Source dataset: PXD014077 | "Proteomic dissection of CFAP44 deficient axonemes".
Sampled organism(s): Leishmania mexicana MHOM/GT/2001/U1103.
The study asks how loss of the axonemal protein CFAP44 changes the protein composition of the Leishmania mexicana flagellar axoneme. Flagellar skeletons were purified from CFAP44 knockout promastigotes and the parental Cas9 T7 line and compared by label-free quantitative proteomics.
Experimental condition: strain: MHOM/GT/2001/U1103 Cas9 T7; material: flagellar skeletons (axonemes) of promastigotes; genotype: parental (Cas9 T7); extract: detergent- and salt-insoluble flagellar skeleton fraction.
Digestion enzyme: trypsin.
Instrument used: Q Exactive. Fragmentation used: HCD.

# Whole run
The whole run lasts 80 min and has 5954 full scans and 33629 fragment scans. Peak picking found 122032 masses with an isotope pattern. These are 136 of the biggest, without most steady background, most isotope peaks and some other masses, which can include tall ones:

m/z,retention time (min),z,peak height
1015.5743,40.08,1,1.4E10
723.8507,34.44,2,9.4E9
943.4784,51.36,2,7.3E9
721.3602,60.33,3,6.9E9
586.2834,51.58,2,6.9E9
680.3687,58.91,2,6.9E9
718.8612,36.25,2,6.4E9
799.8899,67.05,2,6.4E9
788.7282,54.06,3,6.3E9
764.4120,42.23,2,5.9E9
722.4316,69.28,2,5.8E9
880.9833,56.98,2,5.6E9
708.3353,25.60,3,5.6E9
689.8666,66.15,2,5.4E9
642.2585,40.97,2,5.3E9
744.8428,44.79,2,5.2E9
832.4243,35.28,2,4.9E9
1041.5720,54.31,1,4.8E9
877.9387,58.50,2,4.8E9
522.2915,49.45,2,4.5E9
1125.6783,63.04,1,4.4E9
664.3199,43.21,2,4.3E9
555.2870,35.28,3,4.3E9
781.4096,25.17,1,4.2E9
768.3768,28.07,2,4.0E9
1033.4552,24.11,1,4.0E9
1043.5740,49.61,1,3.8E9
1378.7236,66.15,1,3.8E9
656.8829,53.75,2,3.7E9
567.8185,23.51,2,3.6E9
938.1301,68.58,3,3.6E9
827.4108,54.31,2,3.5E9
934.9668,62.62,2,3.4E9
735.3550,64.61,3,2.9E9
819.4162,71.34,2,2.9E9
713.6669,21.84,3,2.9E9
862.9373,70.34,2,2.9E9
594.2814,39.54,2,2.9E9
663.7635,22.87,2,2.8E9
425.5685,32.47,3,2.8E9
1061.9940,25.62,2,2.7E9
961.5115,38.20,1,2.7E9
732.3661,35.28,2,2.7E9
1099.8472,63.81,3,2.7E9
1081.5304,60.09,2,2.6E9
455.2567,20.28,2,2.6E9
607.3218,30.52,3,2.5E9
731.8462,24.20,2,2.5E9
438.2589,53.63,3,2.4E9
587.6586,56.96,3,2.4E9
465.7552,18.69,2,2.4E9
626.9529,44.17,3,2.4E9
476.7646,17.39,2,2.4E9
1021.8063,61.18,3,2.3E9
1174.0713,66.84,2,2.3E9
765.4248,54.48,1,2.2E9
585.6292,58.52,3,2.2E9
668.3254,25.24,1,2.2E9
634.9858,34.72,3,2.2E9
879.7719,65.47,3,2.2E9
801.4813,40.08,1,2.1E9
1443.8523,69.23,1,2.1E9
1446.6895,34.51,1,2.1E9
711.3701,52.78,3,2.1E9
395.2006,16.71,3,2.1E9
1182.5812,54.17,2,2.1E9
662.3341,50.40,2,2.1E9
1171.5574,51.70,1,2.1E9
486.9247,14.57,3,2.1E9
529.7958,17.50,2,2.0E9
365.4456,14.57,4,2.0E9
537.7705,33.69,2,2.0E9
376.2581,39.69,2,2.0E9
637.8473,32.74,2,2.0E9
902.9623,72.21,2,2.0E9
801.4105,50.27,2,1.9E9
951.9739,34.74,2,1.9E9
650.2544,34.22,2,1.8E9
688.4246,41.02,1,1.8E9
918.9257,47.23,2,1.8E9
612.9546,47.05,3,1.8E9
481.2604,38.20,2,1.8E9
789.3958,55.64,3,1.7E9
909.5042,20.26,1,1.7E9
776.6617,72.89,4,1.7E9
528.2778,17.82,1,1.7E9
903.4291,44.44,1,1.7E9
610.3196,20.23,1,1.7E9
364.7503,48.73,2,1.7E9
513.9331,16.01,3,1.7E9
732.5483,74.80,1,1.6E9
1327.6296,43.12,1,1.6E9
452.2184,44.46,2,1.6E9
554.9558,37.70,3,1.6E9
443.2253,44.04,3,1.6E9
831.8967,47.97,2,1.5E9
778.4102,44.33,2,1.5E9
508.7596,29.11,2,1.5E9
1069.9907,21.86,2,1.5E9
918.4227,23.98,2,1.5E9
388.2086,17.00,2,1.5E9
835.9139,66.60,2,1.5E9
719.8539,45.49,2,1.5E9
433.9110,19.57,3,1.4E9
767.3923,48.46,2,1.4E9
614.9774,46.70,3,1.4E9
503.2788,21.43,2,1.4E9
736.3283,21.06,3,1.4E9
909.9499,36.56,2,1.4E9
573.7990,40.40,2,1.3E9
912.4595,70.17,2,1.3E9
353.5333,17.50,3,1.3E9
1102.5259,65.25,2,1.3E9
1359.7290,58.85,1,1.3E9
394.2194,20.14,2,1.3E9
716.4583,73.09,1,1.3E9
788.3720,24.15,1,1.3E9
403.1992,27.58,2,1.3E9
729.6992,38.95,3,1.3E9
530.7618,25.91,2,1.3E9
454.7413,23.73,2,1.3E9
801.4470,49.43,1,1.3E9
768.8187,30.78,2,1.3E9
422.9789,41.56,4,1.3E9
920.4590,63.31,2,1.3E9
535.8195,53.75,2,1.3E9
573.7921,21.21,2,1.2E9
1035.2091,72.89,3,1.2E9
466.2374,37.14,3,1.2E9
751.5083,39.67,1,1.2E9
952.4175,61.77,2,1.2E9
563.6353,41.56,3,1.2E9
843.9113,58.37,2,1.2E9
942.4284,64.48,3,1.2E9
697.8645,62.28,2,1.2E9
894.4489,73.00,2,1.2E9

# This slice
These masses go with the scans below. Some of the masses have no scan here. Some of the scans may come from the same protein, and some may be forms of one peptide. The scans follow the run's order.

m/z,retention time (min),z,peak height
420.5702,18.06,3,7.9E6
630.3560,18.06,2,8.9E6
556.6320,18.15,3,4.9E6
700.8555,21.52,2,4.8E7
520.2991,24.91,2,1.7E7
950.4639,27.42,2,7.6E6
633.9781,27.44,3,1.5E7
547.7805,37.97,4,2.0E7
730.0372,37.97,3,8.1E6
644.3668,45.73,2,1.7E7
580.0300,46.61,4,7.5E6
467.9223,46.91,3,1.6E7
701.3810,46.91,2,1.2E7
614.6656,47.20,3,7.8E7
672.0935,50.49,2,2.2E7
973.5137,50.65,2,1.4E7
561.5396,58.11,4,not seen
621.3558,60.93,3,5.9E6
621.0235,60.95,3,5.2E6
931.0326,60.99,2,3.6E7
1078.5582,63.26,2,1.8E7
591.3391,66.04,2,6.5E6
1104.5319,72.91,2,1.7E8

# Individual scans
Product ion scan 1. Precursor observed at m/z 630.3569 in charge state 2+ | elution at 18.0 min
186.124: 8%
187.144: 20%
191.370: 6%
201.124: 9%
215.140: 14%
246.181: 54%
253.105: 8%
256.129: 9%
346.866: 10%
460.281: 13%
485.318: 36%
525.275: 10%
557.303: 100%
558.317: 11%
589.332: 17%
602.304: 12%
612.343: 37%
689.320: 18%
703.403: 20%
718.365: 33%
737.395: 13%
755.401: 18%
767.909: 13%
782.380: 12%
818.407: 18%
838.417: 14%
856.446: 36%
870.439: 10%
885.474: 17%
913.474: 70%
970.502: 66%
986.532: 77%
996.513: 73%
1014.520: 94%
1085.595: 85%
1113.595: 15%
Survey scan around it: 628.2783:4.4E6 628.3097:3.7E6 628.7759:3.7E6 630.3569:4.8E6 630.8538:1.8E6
Peaks accounted for: 246.181 is y2 +VK, 703.403 is y7, 215.140 is b2 +IT, 557.303 is b5 +ARD, 755.401 is b7 +PT, 856.446 is b8 +T, 913.474 is b9 +G, 1014.520 is b10 +T, 1113.595 is b11 +V, 737.395 is b7-H2O, 996.513 is b10-H2O, 187.144 is a2, 885.474 is a9, 986.532 is a10, 1085.595 is a11, 201.124 is int TV
Candidates:
- ITARDPTTGTVK | 0.90

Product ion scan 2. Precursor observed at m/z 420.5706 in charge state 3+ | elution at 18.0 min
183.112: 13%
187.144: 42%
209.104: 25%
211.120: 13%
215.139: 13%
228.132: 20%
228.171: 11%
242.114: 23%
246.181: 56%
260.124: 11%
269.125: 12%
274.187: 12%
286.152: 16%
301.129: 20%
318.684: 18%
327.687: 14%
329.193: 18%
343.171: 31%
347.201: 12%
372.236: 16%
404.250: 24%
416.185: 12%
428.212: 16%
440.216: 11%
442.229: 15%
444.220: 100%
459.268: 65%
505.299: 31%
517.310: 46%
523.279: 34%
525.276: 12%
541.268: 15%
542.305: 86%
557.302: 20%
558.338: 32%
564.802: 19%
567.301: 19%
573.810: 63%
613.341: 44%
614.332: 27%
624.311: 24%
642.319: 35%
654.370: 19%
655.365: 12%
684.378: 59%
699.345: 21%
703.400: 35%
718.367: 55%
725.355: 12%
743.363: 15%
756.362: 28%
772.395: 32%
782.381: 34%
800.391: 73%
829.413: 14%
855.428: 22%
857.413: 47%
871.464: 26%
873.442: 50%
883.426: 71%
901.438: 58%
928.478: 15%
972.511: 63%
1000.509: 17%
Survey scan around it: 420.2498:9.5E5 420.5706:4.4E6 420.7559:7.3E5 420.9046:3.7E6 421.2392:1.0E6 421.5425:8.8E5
Same neutral mass as scan 1, in a different charge state and at about the same time. The peaks in common include that scan's b2, b5, y2 and y7.
Peaks accounted for: 246.181 is y2 +VK, 404.250 is y4 +GT, 505.299 is y5 +T, 703.400 is y7 +PT, 523.279 is y10²⁺ +ARD, 573.810 is y11²⁺ +T, 215.139 is b2 +IT, 557.302 is b5 +ARD, 327.687 is b6²⁺ +P, 228.171 is y2-H2O, 564.802 is y11-H2O²⁺, 187.144 is a2
Candidates:
- ITARDPTTGTVK | 0.99

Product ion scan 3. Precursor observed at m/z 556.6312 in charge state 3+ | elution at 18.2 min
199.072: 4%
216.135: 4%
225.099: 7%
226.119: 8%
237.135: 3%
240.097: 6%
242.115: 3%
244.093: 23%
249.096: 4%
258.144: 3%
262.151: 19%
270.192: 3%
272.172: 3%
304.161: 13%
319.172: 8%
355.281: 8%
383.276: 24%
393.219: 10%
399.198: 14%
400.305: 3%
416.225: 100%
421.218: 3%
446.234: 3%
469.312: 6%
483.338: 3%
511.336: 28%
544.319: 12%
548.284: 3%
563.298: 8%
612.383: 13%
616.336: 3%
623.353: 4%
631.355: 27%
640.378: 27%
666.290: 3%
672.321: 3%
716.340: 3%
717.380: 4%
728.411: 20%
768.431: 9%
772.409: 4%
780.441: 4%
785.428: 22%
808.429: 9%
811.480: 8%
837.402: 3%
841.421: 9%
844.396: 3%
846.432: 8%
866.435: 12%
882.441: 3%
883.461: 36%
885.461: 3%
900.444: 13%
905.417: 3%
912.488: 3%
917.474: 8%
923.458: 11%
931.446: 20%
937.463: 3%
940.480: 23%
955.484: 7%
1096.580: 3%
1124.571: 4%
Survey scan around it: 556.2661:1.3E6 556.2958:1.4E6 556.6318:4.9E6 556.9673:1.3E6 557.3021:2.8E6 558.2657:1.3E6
Peaks accounted for: 262.151 is y2 +SR, 319.172 is y3 +G, 416.225 is y4 +P, 544.319 is y5 +K, 631.355 is y6 +S, 728.411 is y7 +P, 785.428 is y8 +G, 393.219 is y8²⁺, 900.444 is y9 +D, 270.192 is b2 +RL, 383.276 is b3 +L, 511.336 is b4 +Q, 640.378 is b5 +E, 768.431 is b6 +Q, 883.461 is b7 +D, 940.480 is b8 +G, 1124.571 is b10 +PS, 399.198 is y4-NH3, 882.441 is y9-H2O, 623.353 is b5-NH3, 866.435 is b7-NH3, 923.458 is b8-NH3, 355.281 is a3, 483.338 is a4, 612.383 is a5, 912.488 is a8, 1096.580 is a10, 216.135 is int SK, 242.115 is int GPS, 244.093 is int QD
Candidates:
- RLLQEQDGPSKPGSR | 0.99

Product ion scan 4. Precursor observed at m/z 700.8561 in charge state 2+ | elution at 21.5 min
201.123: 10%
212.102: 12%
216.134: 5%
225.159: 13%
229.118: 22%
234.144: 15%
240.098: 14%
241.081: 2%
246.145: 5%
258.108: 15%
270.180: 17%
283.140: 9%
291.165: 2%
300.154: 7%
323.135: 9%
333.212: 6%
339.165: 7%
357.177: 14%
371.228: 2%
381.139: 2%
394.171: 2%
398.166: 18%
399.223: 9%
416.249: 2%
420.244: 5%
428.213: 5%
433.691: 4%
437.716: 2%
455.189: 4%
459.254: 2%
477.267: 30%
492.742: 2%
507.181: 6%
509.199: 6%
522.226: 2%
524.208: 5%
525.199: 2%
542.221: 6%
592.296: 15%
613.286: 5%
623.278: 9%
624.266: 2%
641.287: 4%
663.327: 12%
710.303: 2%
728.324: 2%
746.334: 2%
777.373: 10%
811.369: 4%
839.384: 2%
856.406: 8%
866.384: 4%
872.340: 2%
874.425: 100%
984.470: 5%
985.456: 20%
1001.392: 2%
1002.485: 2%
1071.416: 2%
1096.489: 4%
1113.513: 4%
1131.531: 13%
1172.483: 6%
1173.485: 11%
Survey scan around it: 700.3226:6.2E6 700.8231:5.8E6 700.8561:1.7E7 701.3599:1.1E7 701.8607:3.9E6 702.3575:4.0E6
Peaks accounted for: 234.144 is y2 +SK, 333.212 is y3 +V, 420.244 is y4 +S, 477.267 is y5 +G, 592.296 is y6 +D, 663.327 is y7 +A, 777.373 is y8 +N, 874.425 is y9 +P, 437.716 is y9²⁺, 1002.485 is y10 +Q, 1131.531 is y11 +E, 270.180 is b3 +VAV, 399.223 is b4 +E, 216.134 is y2-H2O, 459.254 is y5-H2O, 856.406 is y9-H2O, 984.470 is y10-H2O, 985.456 is y10-NH3, 492.742 is y10-H2O²⁺, 1113.513 is y11-H2O, 371.228 is a4, 201.123 is int VE-CO, 212.102 is int PN, 229.118 is int VE, 240.098 is int EQ-H2O, 258.108 is int EQ, 283.140 is int PNA, 300.154 is int AVE, 339.165 is int VEQ-H2O, 357.177 is int VEQ, 398.166 is int PNAD, 428.213 is int AVEQ, 455.189 is int PNADG, 542.221 is int PNADGS
Candidates:
- VAVEQPNADGSVSK | 0.99

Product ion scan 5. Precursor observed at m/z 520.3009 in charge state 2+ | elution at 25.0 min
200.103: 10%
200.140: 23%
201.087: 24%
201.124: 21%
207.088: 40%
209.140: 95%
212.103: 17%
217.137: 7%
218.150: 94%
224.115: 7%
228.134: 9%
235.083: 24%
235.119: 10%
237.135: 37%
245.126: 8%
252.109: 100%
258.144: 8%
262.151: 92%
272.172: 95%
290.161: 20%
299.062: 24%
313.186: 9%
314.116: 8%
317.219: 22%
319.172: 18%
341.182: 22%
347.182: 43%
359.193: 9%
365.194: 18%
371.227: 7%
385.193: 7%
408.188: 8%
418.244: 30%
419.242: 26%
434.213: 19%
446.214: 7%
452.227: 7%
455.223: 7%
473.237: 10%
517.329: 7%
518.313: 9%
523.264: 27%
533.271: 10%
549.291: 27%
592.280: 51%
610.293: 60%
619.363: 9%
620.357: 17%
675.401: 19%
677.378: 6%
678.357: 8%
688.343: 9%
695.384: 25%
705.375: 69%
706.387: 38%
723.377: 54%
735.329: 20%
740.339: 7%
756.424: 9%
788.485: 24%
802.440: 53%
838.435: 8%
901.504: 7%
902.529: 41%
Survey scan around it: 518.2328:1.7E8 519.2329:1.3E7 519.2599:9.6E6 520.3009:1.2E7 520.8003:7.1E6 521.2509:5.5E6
Peaks accounted for: 218.150 is y2 +AK, 317.219 is y3 +V, 517.329 is y5 +SL, 675.401 is y7 +SA, 788.485 is y8 +L, 902.529 is y9 +N, 252.109 is b2 +HN, 365.194 is b3 +L, 452.227 is b4 +S, 523.264 is b5 +A, 610.293 is b6 +S, 723.377 is b7 +L, 200.140 is y2-H2O, 201.124 is y2-NH3, 235.083 is b2-NH3, 347.182 is b3-H2O, 434.213 is b4-H2O, 592.280 is b6-H2O, 705.375 is b7-H2O, 224.115 is a2, 695.384 is a7, 228.134 is int NL, 359.193 is int LSAS, 371.227 is int ASLV
Candidates:
- HNLSASLVAK | 0.99

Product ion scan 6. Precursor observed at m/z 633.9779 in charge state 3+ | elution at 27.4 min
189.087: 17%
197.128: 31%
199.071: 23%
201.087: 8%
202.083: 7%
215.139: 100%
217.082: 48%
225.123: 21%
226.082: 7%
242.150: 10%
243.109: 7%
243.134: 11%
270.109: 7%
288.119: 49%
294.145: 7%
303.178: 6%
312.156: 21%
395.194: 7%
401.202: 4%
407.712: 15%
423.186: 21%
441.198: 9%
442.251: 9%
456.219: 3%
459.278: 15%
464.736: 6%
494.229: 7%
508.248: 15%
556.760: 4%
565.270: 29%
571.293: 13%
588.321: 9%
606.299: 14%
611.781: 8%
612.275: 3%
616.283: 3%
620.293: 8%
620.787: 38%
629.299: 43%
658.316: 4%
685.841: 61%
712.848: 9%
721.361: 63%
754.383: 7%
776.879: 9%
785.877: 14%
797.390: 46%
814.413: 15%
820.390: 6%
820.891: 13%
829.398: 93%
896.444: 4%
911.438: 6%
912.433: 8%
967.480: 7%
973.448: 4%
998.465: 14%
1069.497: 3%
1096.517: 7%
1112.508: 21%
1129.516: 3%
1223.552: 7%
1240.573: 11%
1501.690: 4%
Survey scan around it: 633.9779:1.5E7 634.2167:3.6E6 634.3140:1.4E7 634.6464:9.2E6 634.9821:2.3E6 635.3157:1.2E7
Peaks accounted for: 459.278 is y3 +QRR, 588.321 is y4 +E, 814.413 is y6 +PE, 407.712 is y6²⁺, 464.736 is y7²⁺ +N, 508.248 is y8²⁺ +S, 565.270 is y9²⁺ +N, 629.299 is y10²⁺ +Q, 685.841 is y11²⁺ +L, 721.361 is y12²⁺ +A, 785.877 is y13²⁺ +E, 829.398 is y14²⁺ +S, 243.134 is b2 +EL, 442.251 is y3-NH3, 571.293 is y4-NH3, 797.390 is y6-NH3, 911.438 is y7-NH3, 456.219 is y7-NH3²⁺, 998.465 is y8-NH3, 1112.508 is y9-NH3, 556.760 is y9-NH3²⁺, 1240.573 is y10-NH3, 620.293 is y10-H2O²⁺, 620.787 is y10-NH3²⁺, 712.848 is y12-NH3²⁺, 776.879 is y13-H2O²⁺, 820.390 is y14-H2O²⁺, 820.891 is y14-NH3²⁺, 225.123 is b2-H2O, 312.156 is b3-H2O, 441.198 is b4-H2O, 215.139 is a2, 189.087 is int SE-CO, 199.071 is int SE-H2O, 201.087 is int EA, 202.083 is int NS, 217.082 is int SE, 242.150 is int LQ, 243.109 is int QN, 270.109 is int SEA-H2O, 288.119 is int SEA, 401.202 is int LSEA
Candidates:
- ELSEALQNSNPEEQRR | 0.99

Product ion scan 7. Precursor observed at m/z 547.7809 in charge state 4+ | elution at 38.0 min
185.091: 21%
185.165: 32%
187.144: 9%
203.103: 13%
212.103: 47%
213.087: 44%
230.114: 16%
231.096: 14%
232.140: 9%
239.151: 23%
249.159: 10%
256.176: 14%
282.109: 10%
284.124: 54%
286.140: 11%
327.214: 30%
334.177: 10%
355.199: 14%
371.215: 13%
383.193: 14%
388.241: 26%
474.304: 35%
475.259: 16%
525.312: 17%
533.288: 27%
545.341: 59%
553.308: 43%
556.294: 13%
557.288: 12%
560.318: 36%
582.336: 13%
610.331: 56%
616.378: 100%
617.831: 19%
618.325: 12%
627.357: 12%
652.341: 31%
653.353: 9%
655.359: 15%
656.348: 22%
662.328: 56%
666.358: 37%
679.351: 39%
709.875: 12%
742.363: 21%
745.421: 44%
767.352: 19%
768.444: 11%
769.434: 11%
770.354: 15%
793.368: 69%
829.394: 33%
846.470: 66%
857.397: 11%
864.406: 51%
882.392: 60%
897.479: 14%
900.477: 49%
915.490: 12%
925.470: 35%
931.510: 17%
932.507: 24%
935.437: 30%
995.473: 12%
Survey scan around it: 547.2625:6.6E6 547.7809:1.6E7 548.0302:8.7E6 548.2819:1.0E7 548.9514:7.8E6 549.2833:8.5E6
Peaks accounted for: 388.241 is y3 +GRR, 475.259 is y8²⁺, 560.318 is y10²⁺ +AV, 617.831 is y11²⁺ +D, 666.358 is y12²⁺ +P, 709.875 is y13²⁺ +S, 256.176 is b2 +VR, 327.214 is b3 +A, 553.308 is b5 +PE, 610.331 is b6 +G, 770.354 is b7 +C[Carbamidomethyl], 857.397 is b8 +S, 371.215 is y3-NH3, 556.294 is y5-H2O, 655.359 is y6-H2O, 656.348 is y6-NH3, 768.444 is y7-H2O, 769.434 is y7-NH3, 931.510 is y8-H2O, 932.507 is y8-NH3, 239.151 is b2-NH3, 525.312 is a5, 582.336 is a6, 742.363 is a7, 829.394 is a8, 284.124 is int PEG, 286.140 is int DAV, 334.177 is int AVY, 383.193 is int PDAV
Candidates:
- VRAPEGC[Carbamidomethyl]SPDAVYIVADGRR | 0.99

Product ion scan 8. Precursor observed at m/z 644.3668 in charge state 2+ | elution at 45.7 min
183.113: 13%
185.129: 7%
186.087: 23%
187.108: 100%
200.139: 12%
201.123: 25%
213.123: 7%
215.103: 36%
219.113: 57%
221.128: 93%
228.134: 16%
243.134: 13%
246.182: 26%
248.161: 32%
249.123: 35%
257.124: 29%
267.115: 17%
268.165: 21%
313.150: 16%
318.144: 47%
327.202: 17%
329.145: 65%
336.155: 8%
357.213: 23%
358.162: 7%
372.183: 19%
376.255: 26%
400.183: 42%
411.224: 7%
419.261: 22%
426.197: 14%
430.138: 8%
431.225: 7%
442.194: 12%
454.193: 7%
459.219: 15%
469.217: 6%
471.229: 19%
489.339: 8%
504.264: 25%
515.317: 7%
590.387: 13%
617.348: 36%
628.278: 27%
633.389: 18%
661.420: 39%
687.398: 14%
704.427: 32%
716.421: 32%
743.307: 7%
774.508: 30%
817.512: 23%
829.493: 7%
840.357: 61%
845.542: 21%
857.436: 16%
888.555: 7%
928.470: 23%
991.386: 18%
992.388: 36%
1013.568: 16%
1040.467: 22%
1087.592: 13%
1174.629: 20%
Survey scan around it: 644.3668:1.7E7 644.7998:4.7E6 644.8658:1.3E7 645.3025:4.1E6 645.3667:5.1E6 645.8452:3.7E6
Peaks accounted for: 246.182 is y2 +VK, 504.264 is y4 +EE, 617.348 is y5 +I, 716.421 is y6 +V, 829.493 is y7 +L, 1087.592 is y10 +GSN, 1174.629 is y11 +S, 201.123 is b2 +IS, 459.219 is b5 +GSN, 357.213 is y3-H2O, 183.113 is b2-H2O, 442.194 is b5-NH3, 431.225 is a5
Candidates:
- ISGSNLVIEEVK | 0.90
Apparently also in the isolation window: TFSLPDGC[Carbamidomethyl]TYK, 2+, precursor 644.80. Ions: 249.123 is b2, 336.155 is b3, 411.224 is y3, 628.278 is y5, 840.357 is y7, 1040.467 is y9

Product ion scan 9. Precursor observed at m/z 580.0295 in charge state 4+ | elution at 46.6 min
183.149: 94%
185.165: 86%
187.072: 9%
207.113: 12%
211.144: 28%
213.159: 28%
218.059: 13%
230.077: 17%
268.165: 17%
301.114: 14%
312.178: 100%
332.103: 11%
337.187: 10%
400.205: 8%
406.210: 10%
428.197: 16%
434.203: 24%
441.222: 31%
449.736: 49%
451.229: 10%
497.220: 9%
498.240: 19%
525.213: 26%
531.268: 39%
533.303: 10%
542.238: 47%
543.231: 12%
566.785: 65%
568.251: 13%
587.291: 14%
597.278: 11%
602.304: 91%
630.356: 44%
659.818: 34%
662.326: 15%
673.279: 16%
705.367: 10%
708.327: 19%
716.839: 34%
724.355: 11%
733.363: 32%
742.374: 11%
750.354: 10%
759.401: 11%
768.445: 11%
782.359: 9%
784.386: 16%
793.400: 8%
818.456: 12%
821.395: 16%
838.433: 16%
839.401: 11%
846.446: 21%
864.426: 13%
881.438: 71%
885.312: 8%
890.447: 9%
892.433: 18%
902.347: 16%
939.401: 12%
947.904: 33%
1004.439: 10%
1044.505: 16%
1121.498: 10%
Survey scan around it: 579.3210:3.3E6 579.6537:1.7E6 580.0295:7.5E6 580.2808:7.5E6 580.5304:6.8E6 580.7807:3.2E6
Peaks accounted for: 312.178 is y2 +HR, 441.222 is y3 +E, 498.240 is y4 +G, 449.736 is y7²⁺ +PFR, 531.268 is y8²⁺ +Y, 566.785 is y9²⁺ +A, 602.304 is y10²⁺ +A, 659.818 is y11²⁺ +D, 716.839 is y12²⁺ +N, 782.359 is y13²⁺ +M, 947.904 is y16²⁺ +GC[Carbamidomethyl]N, 1004.439 is y17²⁺ +I, 213.159 is b2 +LV, 784.386 is y6-NH3, 881.438 is y7-NH3, 1044.505 is y8-NH3, 708.327 is y12-NH3²⁺, 939.401 is y16-NH3²⁺, 185.165 is a2, 183.149 is int PI-CO, 187.072 is int DA, 211.144 is int PI, 218.059 is int GC[Carbamidomethyl], 230.077 is int ND, 268.165 is int PIG, 301.114 is int NDA, 332.103 is int GC[Carbamidomethyl]N, 428.197 is int PIGC[Carbamidomethyl], 542.238 is int PIGC[Carbamidomethyl]N, 587.291 is int PFRGE, 673.279 is int PIGC[Carbamidomethyl]NM, 724.355 is int PFRGEH
Candidates:
- LVPIGC[Carbamidomethyl]NMNDAAYPFRGEHR | 0.99

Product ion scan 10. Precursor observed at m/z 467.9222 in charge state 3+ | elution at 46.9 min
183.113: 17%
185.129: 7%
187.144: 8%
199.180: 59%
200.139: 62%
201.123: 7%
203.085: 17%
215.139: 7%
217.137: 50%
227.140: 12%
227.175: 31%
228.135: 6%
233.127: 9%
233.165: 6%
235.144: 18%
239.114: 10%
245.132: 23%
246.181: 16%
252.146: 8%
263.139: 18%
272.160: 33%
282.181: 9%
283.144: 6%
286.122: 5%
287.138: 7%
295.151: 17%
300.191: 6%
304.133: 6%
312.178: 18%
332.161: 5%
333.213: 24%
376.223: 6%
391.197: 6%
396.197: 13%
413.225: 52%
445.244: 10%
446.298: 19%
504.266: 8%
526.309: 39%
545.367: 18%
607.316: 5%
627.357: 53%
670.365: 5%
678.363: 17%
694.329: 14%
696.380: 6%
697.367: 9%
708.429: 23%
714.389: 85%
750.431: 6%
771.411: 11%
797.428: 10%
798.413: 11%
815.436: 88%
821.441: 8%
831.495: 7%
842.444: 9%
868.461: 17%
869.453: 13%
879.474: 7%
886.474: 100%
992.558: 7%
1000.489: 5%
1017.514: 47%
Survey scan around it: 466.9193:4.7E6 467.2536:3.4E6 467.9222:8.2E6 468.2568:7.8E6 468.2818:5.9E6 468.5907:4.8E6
Peaks accounted for: 312.178 is y2 +HR, 413.225 is y3 +T, 526.309 is y4 +L, 627.357 is y5 +T, 714.389 is y6 +S, 815.436 is y7 +T, 886.474 is y8 +A, 1017.514 is y9 +M, 272.160 is b3 +SAL, 295.151 is y2-NH3, 396.197 is y3-NH3, 696.380 is y6-H2O, 697.367 is y6-NH3, 797.428 is y7-H2O, 798.413 is y7-NH3, 868.461 is y8-H2O, 869.453 is y8-NH3, 1000.489 is y9-NH3, 670.365 is b7-H2O, 185.129 is int AL, 187.144 is int TL-CO, 199.180 is int LL-CO, 203.085 is int MA, 215.139 is int TL, 217.137 is int LM-CO, 227.175 is int LL, 239.114 is int TH, 245.132 is int LM, 286.122 is int MAT-H2O, 304.133 is int MAT
Candidates:
- SALLMATSTLTHR | 0.98
Apparently also in the isolation window: NLYVISVK, 2+, precursor 468.28. Ions: 228.135 is b2, 246.181 is y2, 333.213 is y3, 391.197 is b3, 446.298 is y4, 545.367 is y5, 708.429 is y6

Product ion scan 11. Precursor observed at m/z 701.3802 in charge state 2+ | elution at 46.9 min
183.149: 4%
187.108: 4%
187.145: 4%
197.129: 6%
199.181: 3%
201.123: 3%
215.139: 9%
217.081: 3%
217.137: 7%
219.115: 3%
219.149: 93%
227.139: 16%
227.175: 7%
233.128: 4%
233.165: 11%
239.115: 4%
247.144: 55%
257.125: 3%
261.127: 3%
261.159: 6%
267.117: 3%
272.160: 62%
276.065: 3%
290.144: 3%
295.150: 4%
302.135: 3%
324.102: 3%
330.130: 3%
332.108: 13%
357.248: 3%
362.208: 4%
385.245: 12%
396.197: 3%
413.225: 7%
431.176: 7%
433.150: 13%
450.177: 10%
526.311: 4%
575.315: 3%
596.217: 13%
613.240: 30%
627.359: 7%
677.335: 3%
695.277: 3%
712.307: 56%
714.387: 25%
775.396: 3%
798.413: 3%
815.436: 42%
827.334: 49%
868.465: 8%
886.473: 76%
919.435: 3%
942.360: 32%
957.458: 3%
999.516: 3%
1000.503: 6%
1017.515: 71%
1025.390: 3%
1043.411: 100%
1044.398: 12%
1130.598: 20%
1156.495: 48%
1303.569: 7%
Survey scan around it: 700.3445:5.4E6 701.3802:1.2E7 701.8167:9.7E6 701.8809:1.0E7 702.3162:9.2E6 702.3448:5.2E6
The same neutral mass as scan 10, at another charge and at about the same time. Shared peaks include that scan's b3, y3, y4, y5, y6, y7, y8 and y9.
Peaks accounted for: 413.225 is y3 +THR, 526.311 is y4 +L, 627.359 is y5 +T, 714.387 is y6 +S, 815.436 is y7 +T, 886.473 is y8 +A, 1017.515 is y9 +M, 1130.598 is y10 +L, 272.160 is b3 +SAL, 385.245 is b4 +L, 775.396 is b8, 295.150 is y2-NH3, 396.197 is y3-NH3, 798.413 is y7-NH3, 868.465 is y8-H2O, 357.248 is a4
Candidates:
- SALLMATSTLTHR | 0.99
Apparently also in the isolation window: VFITDDVYC[Carbamidomethyl]DR, 2+, precursor 701.82. Ions: 247.144 is b2, 290.144 is y2, 450.177 is y3, 613.240 is y4, 712.307 is y5, 827.334 is y6, 942.360 is y7, 1043.411 is y8, 1156.495 is y9, 1303.569 is y10

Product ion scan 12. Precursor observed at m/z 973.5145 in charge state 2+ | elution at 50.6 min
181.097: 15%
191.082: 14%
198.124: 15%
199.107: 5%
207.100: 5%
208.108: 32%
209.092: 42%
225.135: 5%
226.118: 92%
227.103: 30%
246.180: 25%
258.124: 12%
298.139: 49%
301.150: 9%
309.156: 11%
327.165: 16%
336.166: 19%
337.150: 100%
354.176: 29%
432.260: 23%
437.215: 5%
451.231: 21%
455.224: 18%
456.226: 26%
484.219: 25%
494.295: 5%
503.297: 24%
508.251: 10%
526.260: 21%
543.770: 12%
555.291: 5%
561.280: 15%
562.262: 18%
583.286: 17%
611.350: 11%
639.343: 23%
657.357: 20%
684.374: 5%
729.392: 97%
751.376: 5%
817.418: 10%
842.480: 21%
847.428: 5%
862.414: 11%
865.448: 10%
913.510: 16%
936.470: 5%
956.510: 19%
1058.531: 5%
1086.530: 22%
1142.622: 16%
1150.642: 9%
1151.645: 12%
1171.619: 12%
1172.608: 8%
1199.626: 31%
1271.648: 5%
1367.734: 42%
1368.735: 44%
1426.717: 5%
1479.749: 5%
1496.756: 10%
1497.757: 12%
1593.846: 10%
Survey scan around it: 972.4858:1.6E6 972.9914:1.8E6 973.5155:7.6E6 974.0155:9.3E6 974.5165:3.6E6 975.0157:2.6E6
Peaks accounted for: 246.180 is y2 +VK, 432.260 is y3 +W, 503.297 is y4 +A, 729.392 is y6 +PE, 842.480 is y7 +L, 913.510 is y8 +A, 1142.622 is y10 +TQ, 1367.734 is y12 +PQ, 684.374 is y12²⁺, 226.118 is b2 +QP, 354.176 is b3 +Q, 451.231 is b4 +P, 208.108 is b2-H2O, 209.092 is b2-NH3, 336.166 is b3-H2O, 337.150 is b3-NH3, 561.280 is b5-H2O, 562.262 is b5-NH3, 1086.530 is b10-H2O, 1199.626 is b11-H2O, 1426.717 is b13-NH3, 1496.756 is b14-H2O, 1497.757 is b14-NH3, 198.124 is a2, 199.107 is int PE-CO, 227.103 is int PE, 258.124 is int AW, 298.139 is int PEA, 301.150 is int TQA, 309.156 is int PQT-H2O, 327.165 is int PQT, 455.224 is int QPQT, 484.219 is int PEAW, 526.260 is int PQTQA, 583.286 is int PEAWV, 639.343 is int PQTQAL, 1368.735 is y12 iso1
Candidates:
- QPQPQPQTQALPEAWVK | 0.99

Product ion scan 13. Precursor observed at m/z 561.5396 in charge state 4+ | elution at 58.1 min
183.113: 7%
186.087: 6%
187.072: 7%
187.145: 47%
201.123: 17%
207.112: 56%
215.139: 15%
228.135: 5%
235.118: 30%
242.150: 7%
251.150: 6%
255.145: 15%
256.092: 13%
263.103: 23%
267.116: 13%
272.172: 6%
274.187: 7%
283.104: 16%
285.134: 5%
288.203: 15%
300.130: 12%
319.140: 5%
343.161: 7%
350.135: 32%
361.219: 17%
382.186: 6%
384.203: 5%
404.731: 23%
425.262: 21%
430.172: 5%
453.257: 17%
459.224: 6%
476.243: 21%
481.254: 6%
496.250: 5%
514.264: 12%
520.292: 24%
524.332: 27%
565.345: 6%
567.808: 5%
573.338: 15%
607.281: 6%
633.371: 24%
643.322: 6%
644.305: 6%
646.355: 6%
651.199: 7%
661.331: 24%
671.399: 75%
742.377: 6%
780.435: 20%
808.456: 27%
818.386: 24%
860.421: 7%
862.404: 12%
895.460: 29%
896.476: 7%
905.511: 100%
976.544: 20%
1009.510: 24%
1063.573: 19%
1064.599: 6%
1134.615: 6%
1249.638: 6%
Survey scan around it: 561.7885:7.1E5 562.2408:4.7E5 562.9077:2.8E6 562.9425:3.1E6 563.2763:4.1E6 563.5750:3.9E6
Peaks accounted for: 288.203 is y2 +LR, 425.262 is y3 +H, 524.332 is y4 +V, 671.399 is y5 +F, 808.456 is y6 +H, 404.731 is y6²⁺, 905.511 is y7 +P, 453.257 is y7²⁺, 976.544 is y8 +A, 1063.573 is y9 +S, 1134.615 is y10 +A, 567.808 is y10²⁺, 1249.638 is y11 +D, 742.377 is y13²⁺ +SF, 215.139 is b2 +TL, 514.264 is b5 +QGN, 661.331 is b6 +F, 860.421 is b16²⁺, 496.250 is b5-H2O, 643.322 is b6-H2O, 644.305 is b6-NH3, 187.145 is a2, 186.087 is int QG, 187.072 is int DA, 235.118 is int PH, 242.150 is int LQ, 251.150 is int HL, 263.103 is int FD, 285.134 is int HF, 300.130 is int QGN, 319.140 is int GNF, 350.135 is int SFD, 382.186 is int PHF, 384.203 is int HFV, 481.254 is int PHFV
Candidates:
- TLQGNFVSFDASAPHFVHLR | 0.99
Apparently also in the isolation window: INDFITFPR, 2+, precursor 561.80. Ions: 228.135 is b2, 272.172 is y2, 343.161 is b3, 633.371 is y5, 780.435 is y6, 1009.510 is y8

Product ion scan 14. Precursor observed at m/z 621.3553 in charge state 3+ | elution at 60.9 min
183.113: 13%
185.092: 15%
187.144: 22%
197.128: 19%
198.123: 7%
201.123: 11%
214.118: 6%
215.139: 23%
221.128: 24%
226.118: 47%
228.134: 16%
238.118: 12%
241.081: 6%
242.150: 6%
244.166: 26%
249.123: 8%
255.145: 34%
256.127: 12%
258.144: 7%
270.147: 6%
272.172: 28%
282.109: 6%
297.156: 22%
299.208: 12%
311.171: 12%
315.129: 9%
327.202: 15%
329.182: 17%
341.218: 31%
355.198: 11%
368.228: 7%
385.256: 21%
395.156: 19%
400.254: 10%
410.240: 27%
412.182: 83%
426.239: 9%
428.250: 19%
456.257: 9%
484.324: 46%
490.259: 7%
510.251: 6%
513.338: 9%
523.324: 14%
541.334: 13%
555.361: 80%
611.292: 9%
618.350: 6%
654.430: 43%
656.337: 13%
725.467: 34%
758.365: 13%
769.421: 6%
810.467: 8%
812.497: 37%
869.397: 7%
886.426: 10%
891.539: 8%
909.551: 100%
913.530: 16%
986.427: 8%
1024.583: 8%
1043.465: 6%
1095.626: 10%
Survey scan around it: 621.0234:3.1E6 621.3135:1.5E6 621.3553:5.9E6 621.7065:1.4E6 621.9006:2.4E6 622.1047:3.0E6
Peaks accounted for: 272.172 is y2 +PR, 385.256 is y3 +L, 484.324 is y4 +V, 555.361 is y5 +A, 654.430 is y6 +V, 725.467 is y7 +A, 812.497 is y8 +S, 909.551 is y9 +P, 1024.583 is y10 +D, 1095.626 is y11 +A, 215.139 is b2 +IT, 541.334 is b6, 255.145 is y2-NH3, 368.228 is y3-NH3, 891.539 is y9-H2O, 197.128 is b2-H2O, 523.324 is b6-H2O, 187.144 is a2, 513.338 is a6, 185.092 is int PS, 198.123 is int PQ-CO, 214.118 is int GGV, 226.118 is int PQ, 228.134 is int LGG, 238.118 is int PSA-H2O, 242.150 is int AVA, 256.127 is int PSA, 258.144 is int SAV, 297.156 is int PQA, 311.171 is int GGVP, 315.129 is int QAD, 327.202 is int LGGV, 329.182 is int TLGG, 341.218 is int AVAV, 355.198 is int PSAV, 412.182 is int PQAD
Candidates:
- ITLGGVPQADPSAVAVLPR at M+1 | 0.95

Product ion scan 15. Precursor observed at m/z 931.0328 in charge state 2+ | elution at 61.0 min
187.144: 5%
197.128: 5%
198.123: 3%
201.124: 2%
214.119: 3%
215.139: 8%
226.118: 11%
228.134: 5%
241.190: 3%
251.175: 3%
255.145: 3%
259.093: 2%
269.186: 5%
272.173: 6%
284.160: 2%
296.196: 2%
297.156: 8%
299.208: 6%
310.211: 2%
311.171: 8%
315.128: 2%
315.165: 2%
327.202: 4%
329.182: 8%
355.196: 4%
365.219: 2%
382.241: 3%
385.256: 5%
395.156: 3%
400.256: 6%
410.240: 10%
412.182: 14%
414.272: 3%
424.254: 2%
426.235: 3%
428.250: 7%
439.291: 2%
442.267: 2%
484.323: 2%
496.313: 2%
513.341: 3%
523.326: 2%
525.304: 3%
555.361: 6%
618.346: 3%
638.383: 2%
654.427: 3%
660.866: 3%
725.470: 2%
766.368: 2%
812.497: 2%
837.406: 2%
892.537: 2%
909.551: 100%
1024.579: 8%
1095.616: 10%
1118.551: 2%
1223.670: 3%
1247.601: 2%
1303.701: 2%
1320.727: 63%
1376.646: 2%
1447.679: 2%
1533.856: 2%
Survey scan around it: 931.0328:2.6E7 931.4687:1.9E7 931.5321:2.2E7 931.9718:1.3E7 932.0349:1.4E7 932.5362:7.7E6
Peaks accounted for: 272.173 is y2 +PR, 385.256 is y3 +L, 484.323 is y4 +V, 555.361 is y5 +A, 654.427 is y6 +V, 725.470 is y7 +A, 812.497 is y8 +S, 909.551 is y9 +P, 1024.579 is y10 +D, 1095.616 is y11 +A, 1223.670 is y12 +Q, 1320.727 is y13 +P, 660.866 is y13²⁺, 215.139 is b2 +IT, 442.267 is b5 +LGG, 638.383 is b7 +VP, 255.145 is y2-NH3, 1303.701 is y13-NH3, 197.128 is b2-H2O, 310.211 is b3-H2O, 424.254 is b5-H2O, 523.326 is b6-H2O, 187.144 is a2, 414.272 is a5, 198.123 is int PQ-CO, 214.119 is int GGV, 226.118 is int PQ, 228.134 is int LGG, 297.156 is int PQA, 311.171 is int GGVP, 315.128 is int QAD, 327.202 is int LGGV, 329.182 is int TLGG, 355.196 is int PSAV, 412.182 is int PQAD, 426.235 is int PSAVA, 525.304 is int PSAVAV
Candidates:
- ITLGGVPQADPSAVAVLPR | 0.99
Apparently also in the isolation window: LSLTAEEEEELTQLEK, 2+, precursor 931.47. Ions: 201.124 is b2, 618.346 is y5, 1118.551 is y9, 1247.601 is y10, 1376.646 is y11, 1447.679 is y12

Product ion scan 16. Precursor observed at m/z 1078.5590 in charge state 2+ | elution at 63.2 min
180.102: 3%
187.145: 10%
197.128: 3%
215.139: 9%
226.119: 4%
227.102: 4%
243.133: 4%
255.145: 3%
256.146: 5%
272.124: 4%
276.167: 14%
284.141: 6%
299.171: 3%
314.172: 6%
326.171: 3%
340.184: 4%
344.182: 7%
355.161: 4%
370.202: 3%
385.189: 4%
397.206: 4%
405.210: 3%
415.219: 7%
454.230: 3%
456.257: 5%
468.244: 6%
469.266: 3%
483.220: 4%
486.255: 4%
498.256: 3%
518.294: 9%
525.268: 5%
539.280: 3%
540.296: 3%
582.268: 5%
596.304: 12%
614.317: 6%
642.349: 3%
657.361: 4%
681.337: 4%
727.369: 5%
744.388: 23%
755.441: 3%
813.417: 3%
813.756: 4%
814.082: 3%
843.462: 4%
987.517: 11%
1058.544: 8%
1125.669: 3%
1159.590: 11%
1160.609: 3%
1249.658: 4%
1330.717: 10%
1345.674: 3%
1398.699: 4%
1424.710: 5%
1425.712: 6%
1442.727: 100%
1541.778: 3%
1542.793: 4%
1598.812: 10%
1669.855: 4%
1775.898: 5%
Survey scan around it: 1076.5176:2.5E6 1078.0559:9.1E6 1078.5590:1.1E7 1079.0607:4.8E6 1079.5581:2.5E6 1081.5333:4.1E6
Peaks accounted for: 276.167 is y2 +TR, 405.210 is y3 +E, 518.294 is y4 +L, 744.388 is y6 +PE, 843.462 is y7 +V, 987.517 is y9 +GS, 1058.544 is y10 +A, 1159.590 is y11 +T, 1345.674 is y12 +W, 1442.727 is y13 +P, 1541.778 is y14 +V, 1598.812 is y15 +G, 1669.855 is y16 +A, 215.139 is b2 +TL, 344.182 is b3 +E, 415.219 is b4 +A, 486.255 is b5 +A, 614.317 is b7 +AG, 727.369 is y6-NH3, 1424.710 is y13-H2O, 1425.712 is y13-NH3, 197.128 is b2-H2O, 326.171 is b3-H2O, 397.206 is b4-H2O, 468.244 is b5-H2O, 539.280 is b6-H2O, 596.304 is b7-H2O, 187.145 is a2, 227.102 is int PE, 243.133 is int LE, 256.146 is int PW-CO, 272.124 is int EAA, 284.141 is int PW, 299.171 is int AAGV, 314.172 is int LEA, 340.184 is int PEL, 385.189 is int PWT, 1542.793 is y14 iso1
Candidates:
- TLEAAAGVPWTAGSVPELETR at M+1 | 0.99

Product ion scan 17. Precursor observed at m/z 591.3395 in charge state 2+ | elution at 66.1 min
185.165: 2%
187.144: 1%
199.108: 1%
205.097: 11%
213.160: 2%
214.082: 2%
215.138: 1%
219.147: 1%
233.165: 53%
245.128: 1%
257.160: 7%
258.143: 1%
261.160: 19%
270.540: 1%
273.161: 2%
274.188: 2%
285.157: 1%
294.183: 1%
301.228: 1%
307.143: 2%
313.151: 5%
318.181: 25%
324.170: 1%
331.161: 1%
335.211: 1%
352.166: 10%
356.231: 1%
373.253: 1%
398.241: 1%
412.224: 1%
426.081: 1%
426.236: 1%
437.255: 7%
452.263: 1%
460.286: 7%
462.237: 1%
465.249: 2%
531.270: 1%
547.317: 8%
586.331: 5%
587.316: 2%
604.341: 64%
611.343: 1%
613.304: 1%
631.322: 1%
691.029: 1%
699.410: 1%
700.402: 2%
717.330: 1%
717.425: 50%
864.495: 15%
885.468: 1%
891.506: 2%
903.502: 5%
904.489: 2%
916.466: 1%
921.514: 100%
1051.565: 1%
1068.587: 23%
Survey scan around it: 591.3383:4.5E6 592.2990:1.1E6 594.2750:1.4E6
Peaks accounted for: 274.188 is y2 +VR, 373.253 is y3 +V, 460.286 is y4 +S, 547.317 is y5 +S, 604.341 is y6 +G, 717.425 is y7 +L, 864.495 is y8 +F, 921.514 is y9 +G, 1068.587 is y10 +F, 261.160 is b2 +IF, 318.181 is b3 +G, 465.249 is b4 +F, 257.160 is y2-NH3, 356.231 is y3-NH3, 586.331 is y6-H2O, 587.316 is y6-NH3, 699.410 is y7-H2O, 700.402 is y7-NH3, 903.502 is y9-H2O, 904.489 is y9-NH3, 1051.565 is y10-NH3, 233.165 is a2, 437.255 is a4, 205.097 is int FG, 258.143 is int LGS, 331.161 is int GSSV, 352.166 is int FGF
Candidates:
- IFGFLGSSVVR | 0.99

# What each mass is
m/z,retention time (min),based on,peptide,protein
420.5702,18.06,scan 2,ITARDPTTGTVK,Uncharacterized protein (E9B0W1)
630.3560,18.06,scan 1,ITARDPTTGTVK,Uncharacterized protein (E9B0W1)
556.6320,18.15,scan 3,RLLQEQDGPSKPGSR,DNA topoisomerase (E9AUX9)
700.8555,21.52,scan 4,VAVEQPNADGSVSK,Uncharacterized protein (E9B0W1)
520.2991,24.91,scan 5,HNLSASLVAK,Uncharacterized protein (E9B0W1)
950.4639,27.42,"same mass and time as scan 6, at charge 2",ELSEALQNSNPEEQRR,Uncharacterized protein (E9B0W1)
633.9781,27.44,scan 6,ELSEALQNSNPEEQRR,Uncharacterized protein (E9B0W1)
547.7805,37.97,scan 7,VRAPEGC[Carbamidomethyl]SPDAVYIVADGRR,Uncharacterized protein (E9B0W1)
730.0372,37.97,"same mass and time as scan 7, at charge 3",VRAPEGC[Carbamidomethyl]SPDAVYIVADGRR,Uncharacterized protein (E9B0W1)
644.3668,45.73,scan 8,ISGSNLVIEEVK,Uncharacterized protein (E9B0W1)
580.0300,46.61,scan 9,LVPIGC[Carbamidomethyl]NMNDAAYPFRGEHR,Uncharacterized protein (E9B0W1)
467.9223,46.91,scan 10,SALLMATSTLTHR,Uncharacterized protein (E9B0W1)
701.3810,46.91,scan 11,SALLMATSTLTHR,Uncharacterized protein (E9B0W1)
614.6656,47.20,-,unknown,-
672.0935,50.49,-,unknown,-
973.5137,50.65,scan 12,QPQPQPQTQALPEAWVK,Uncharacterized protein (E9B0W1)
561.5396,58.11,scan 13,TLQGNFVSFDASAPHFVHLR,Uncharacterized protein (E9B0W1)
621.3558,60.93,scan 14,ITLGGVPQADPSAVAVLPR at M+1,Uncharacterized protein (E9B0W1)
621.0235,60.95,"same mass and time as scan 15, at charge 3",ITLGGVPQADPSAVAVLPR,Uncharacterized protein (E9B0W1)
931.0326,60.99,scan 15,ITLGGVPQADPSAVAVLPR,Uncharacterized protein (E9B0W1)
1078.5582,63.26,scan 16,TLEAAAGVPWTAGSVPELETR at M+1,Uncharacterized protein (E9B0W1)
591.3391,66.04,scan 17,IFGFLGSSVVR,DNA topoisomerase (E9AUX9)
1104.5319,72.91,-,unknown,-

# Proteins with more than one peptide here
- Scans 1, 2, 4, 5, 6, 7, 8, 9, 10, 11, 12, 13, 14, 15 and 16: 12 peptides of Uncharacterized protein (LMXM_29_1900, E9B0W1). These scans cover residues 8-27, 51-62, 132-151, 207-227, 338-356, 362-375, 396-428, 502-514, 574-583, 694-705 and 876-895 of its 997 residues.
- Scans 3 and 17: 2 peptides of DNA topoisomerase (LMXM_21_0125, E9AUX9). These scans cover residues 199-209 and 384-398 of its 810 residues.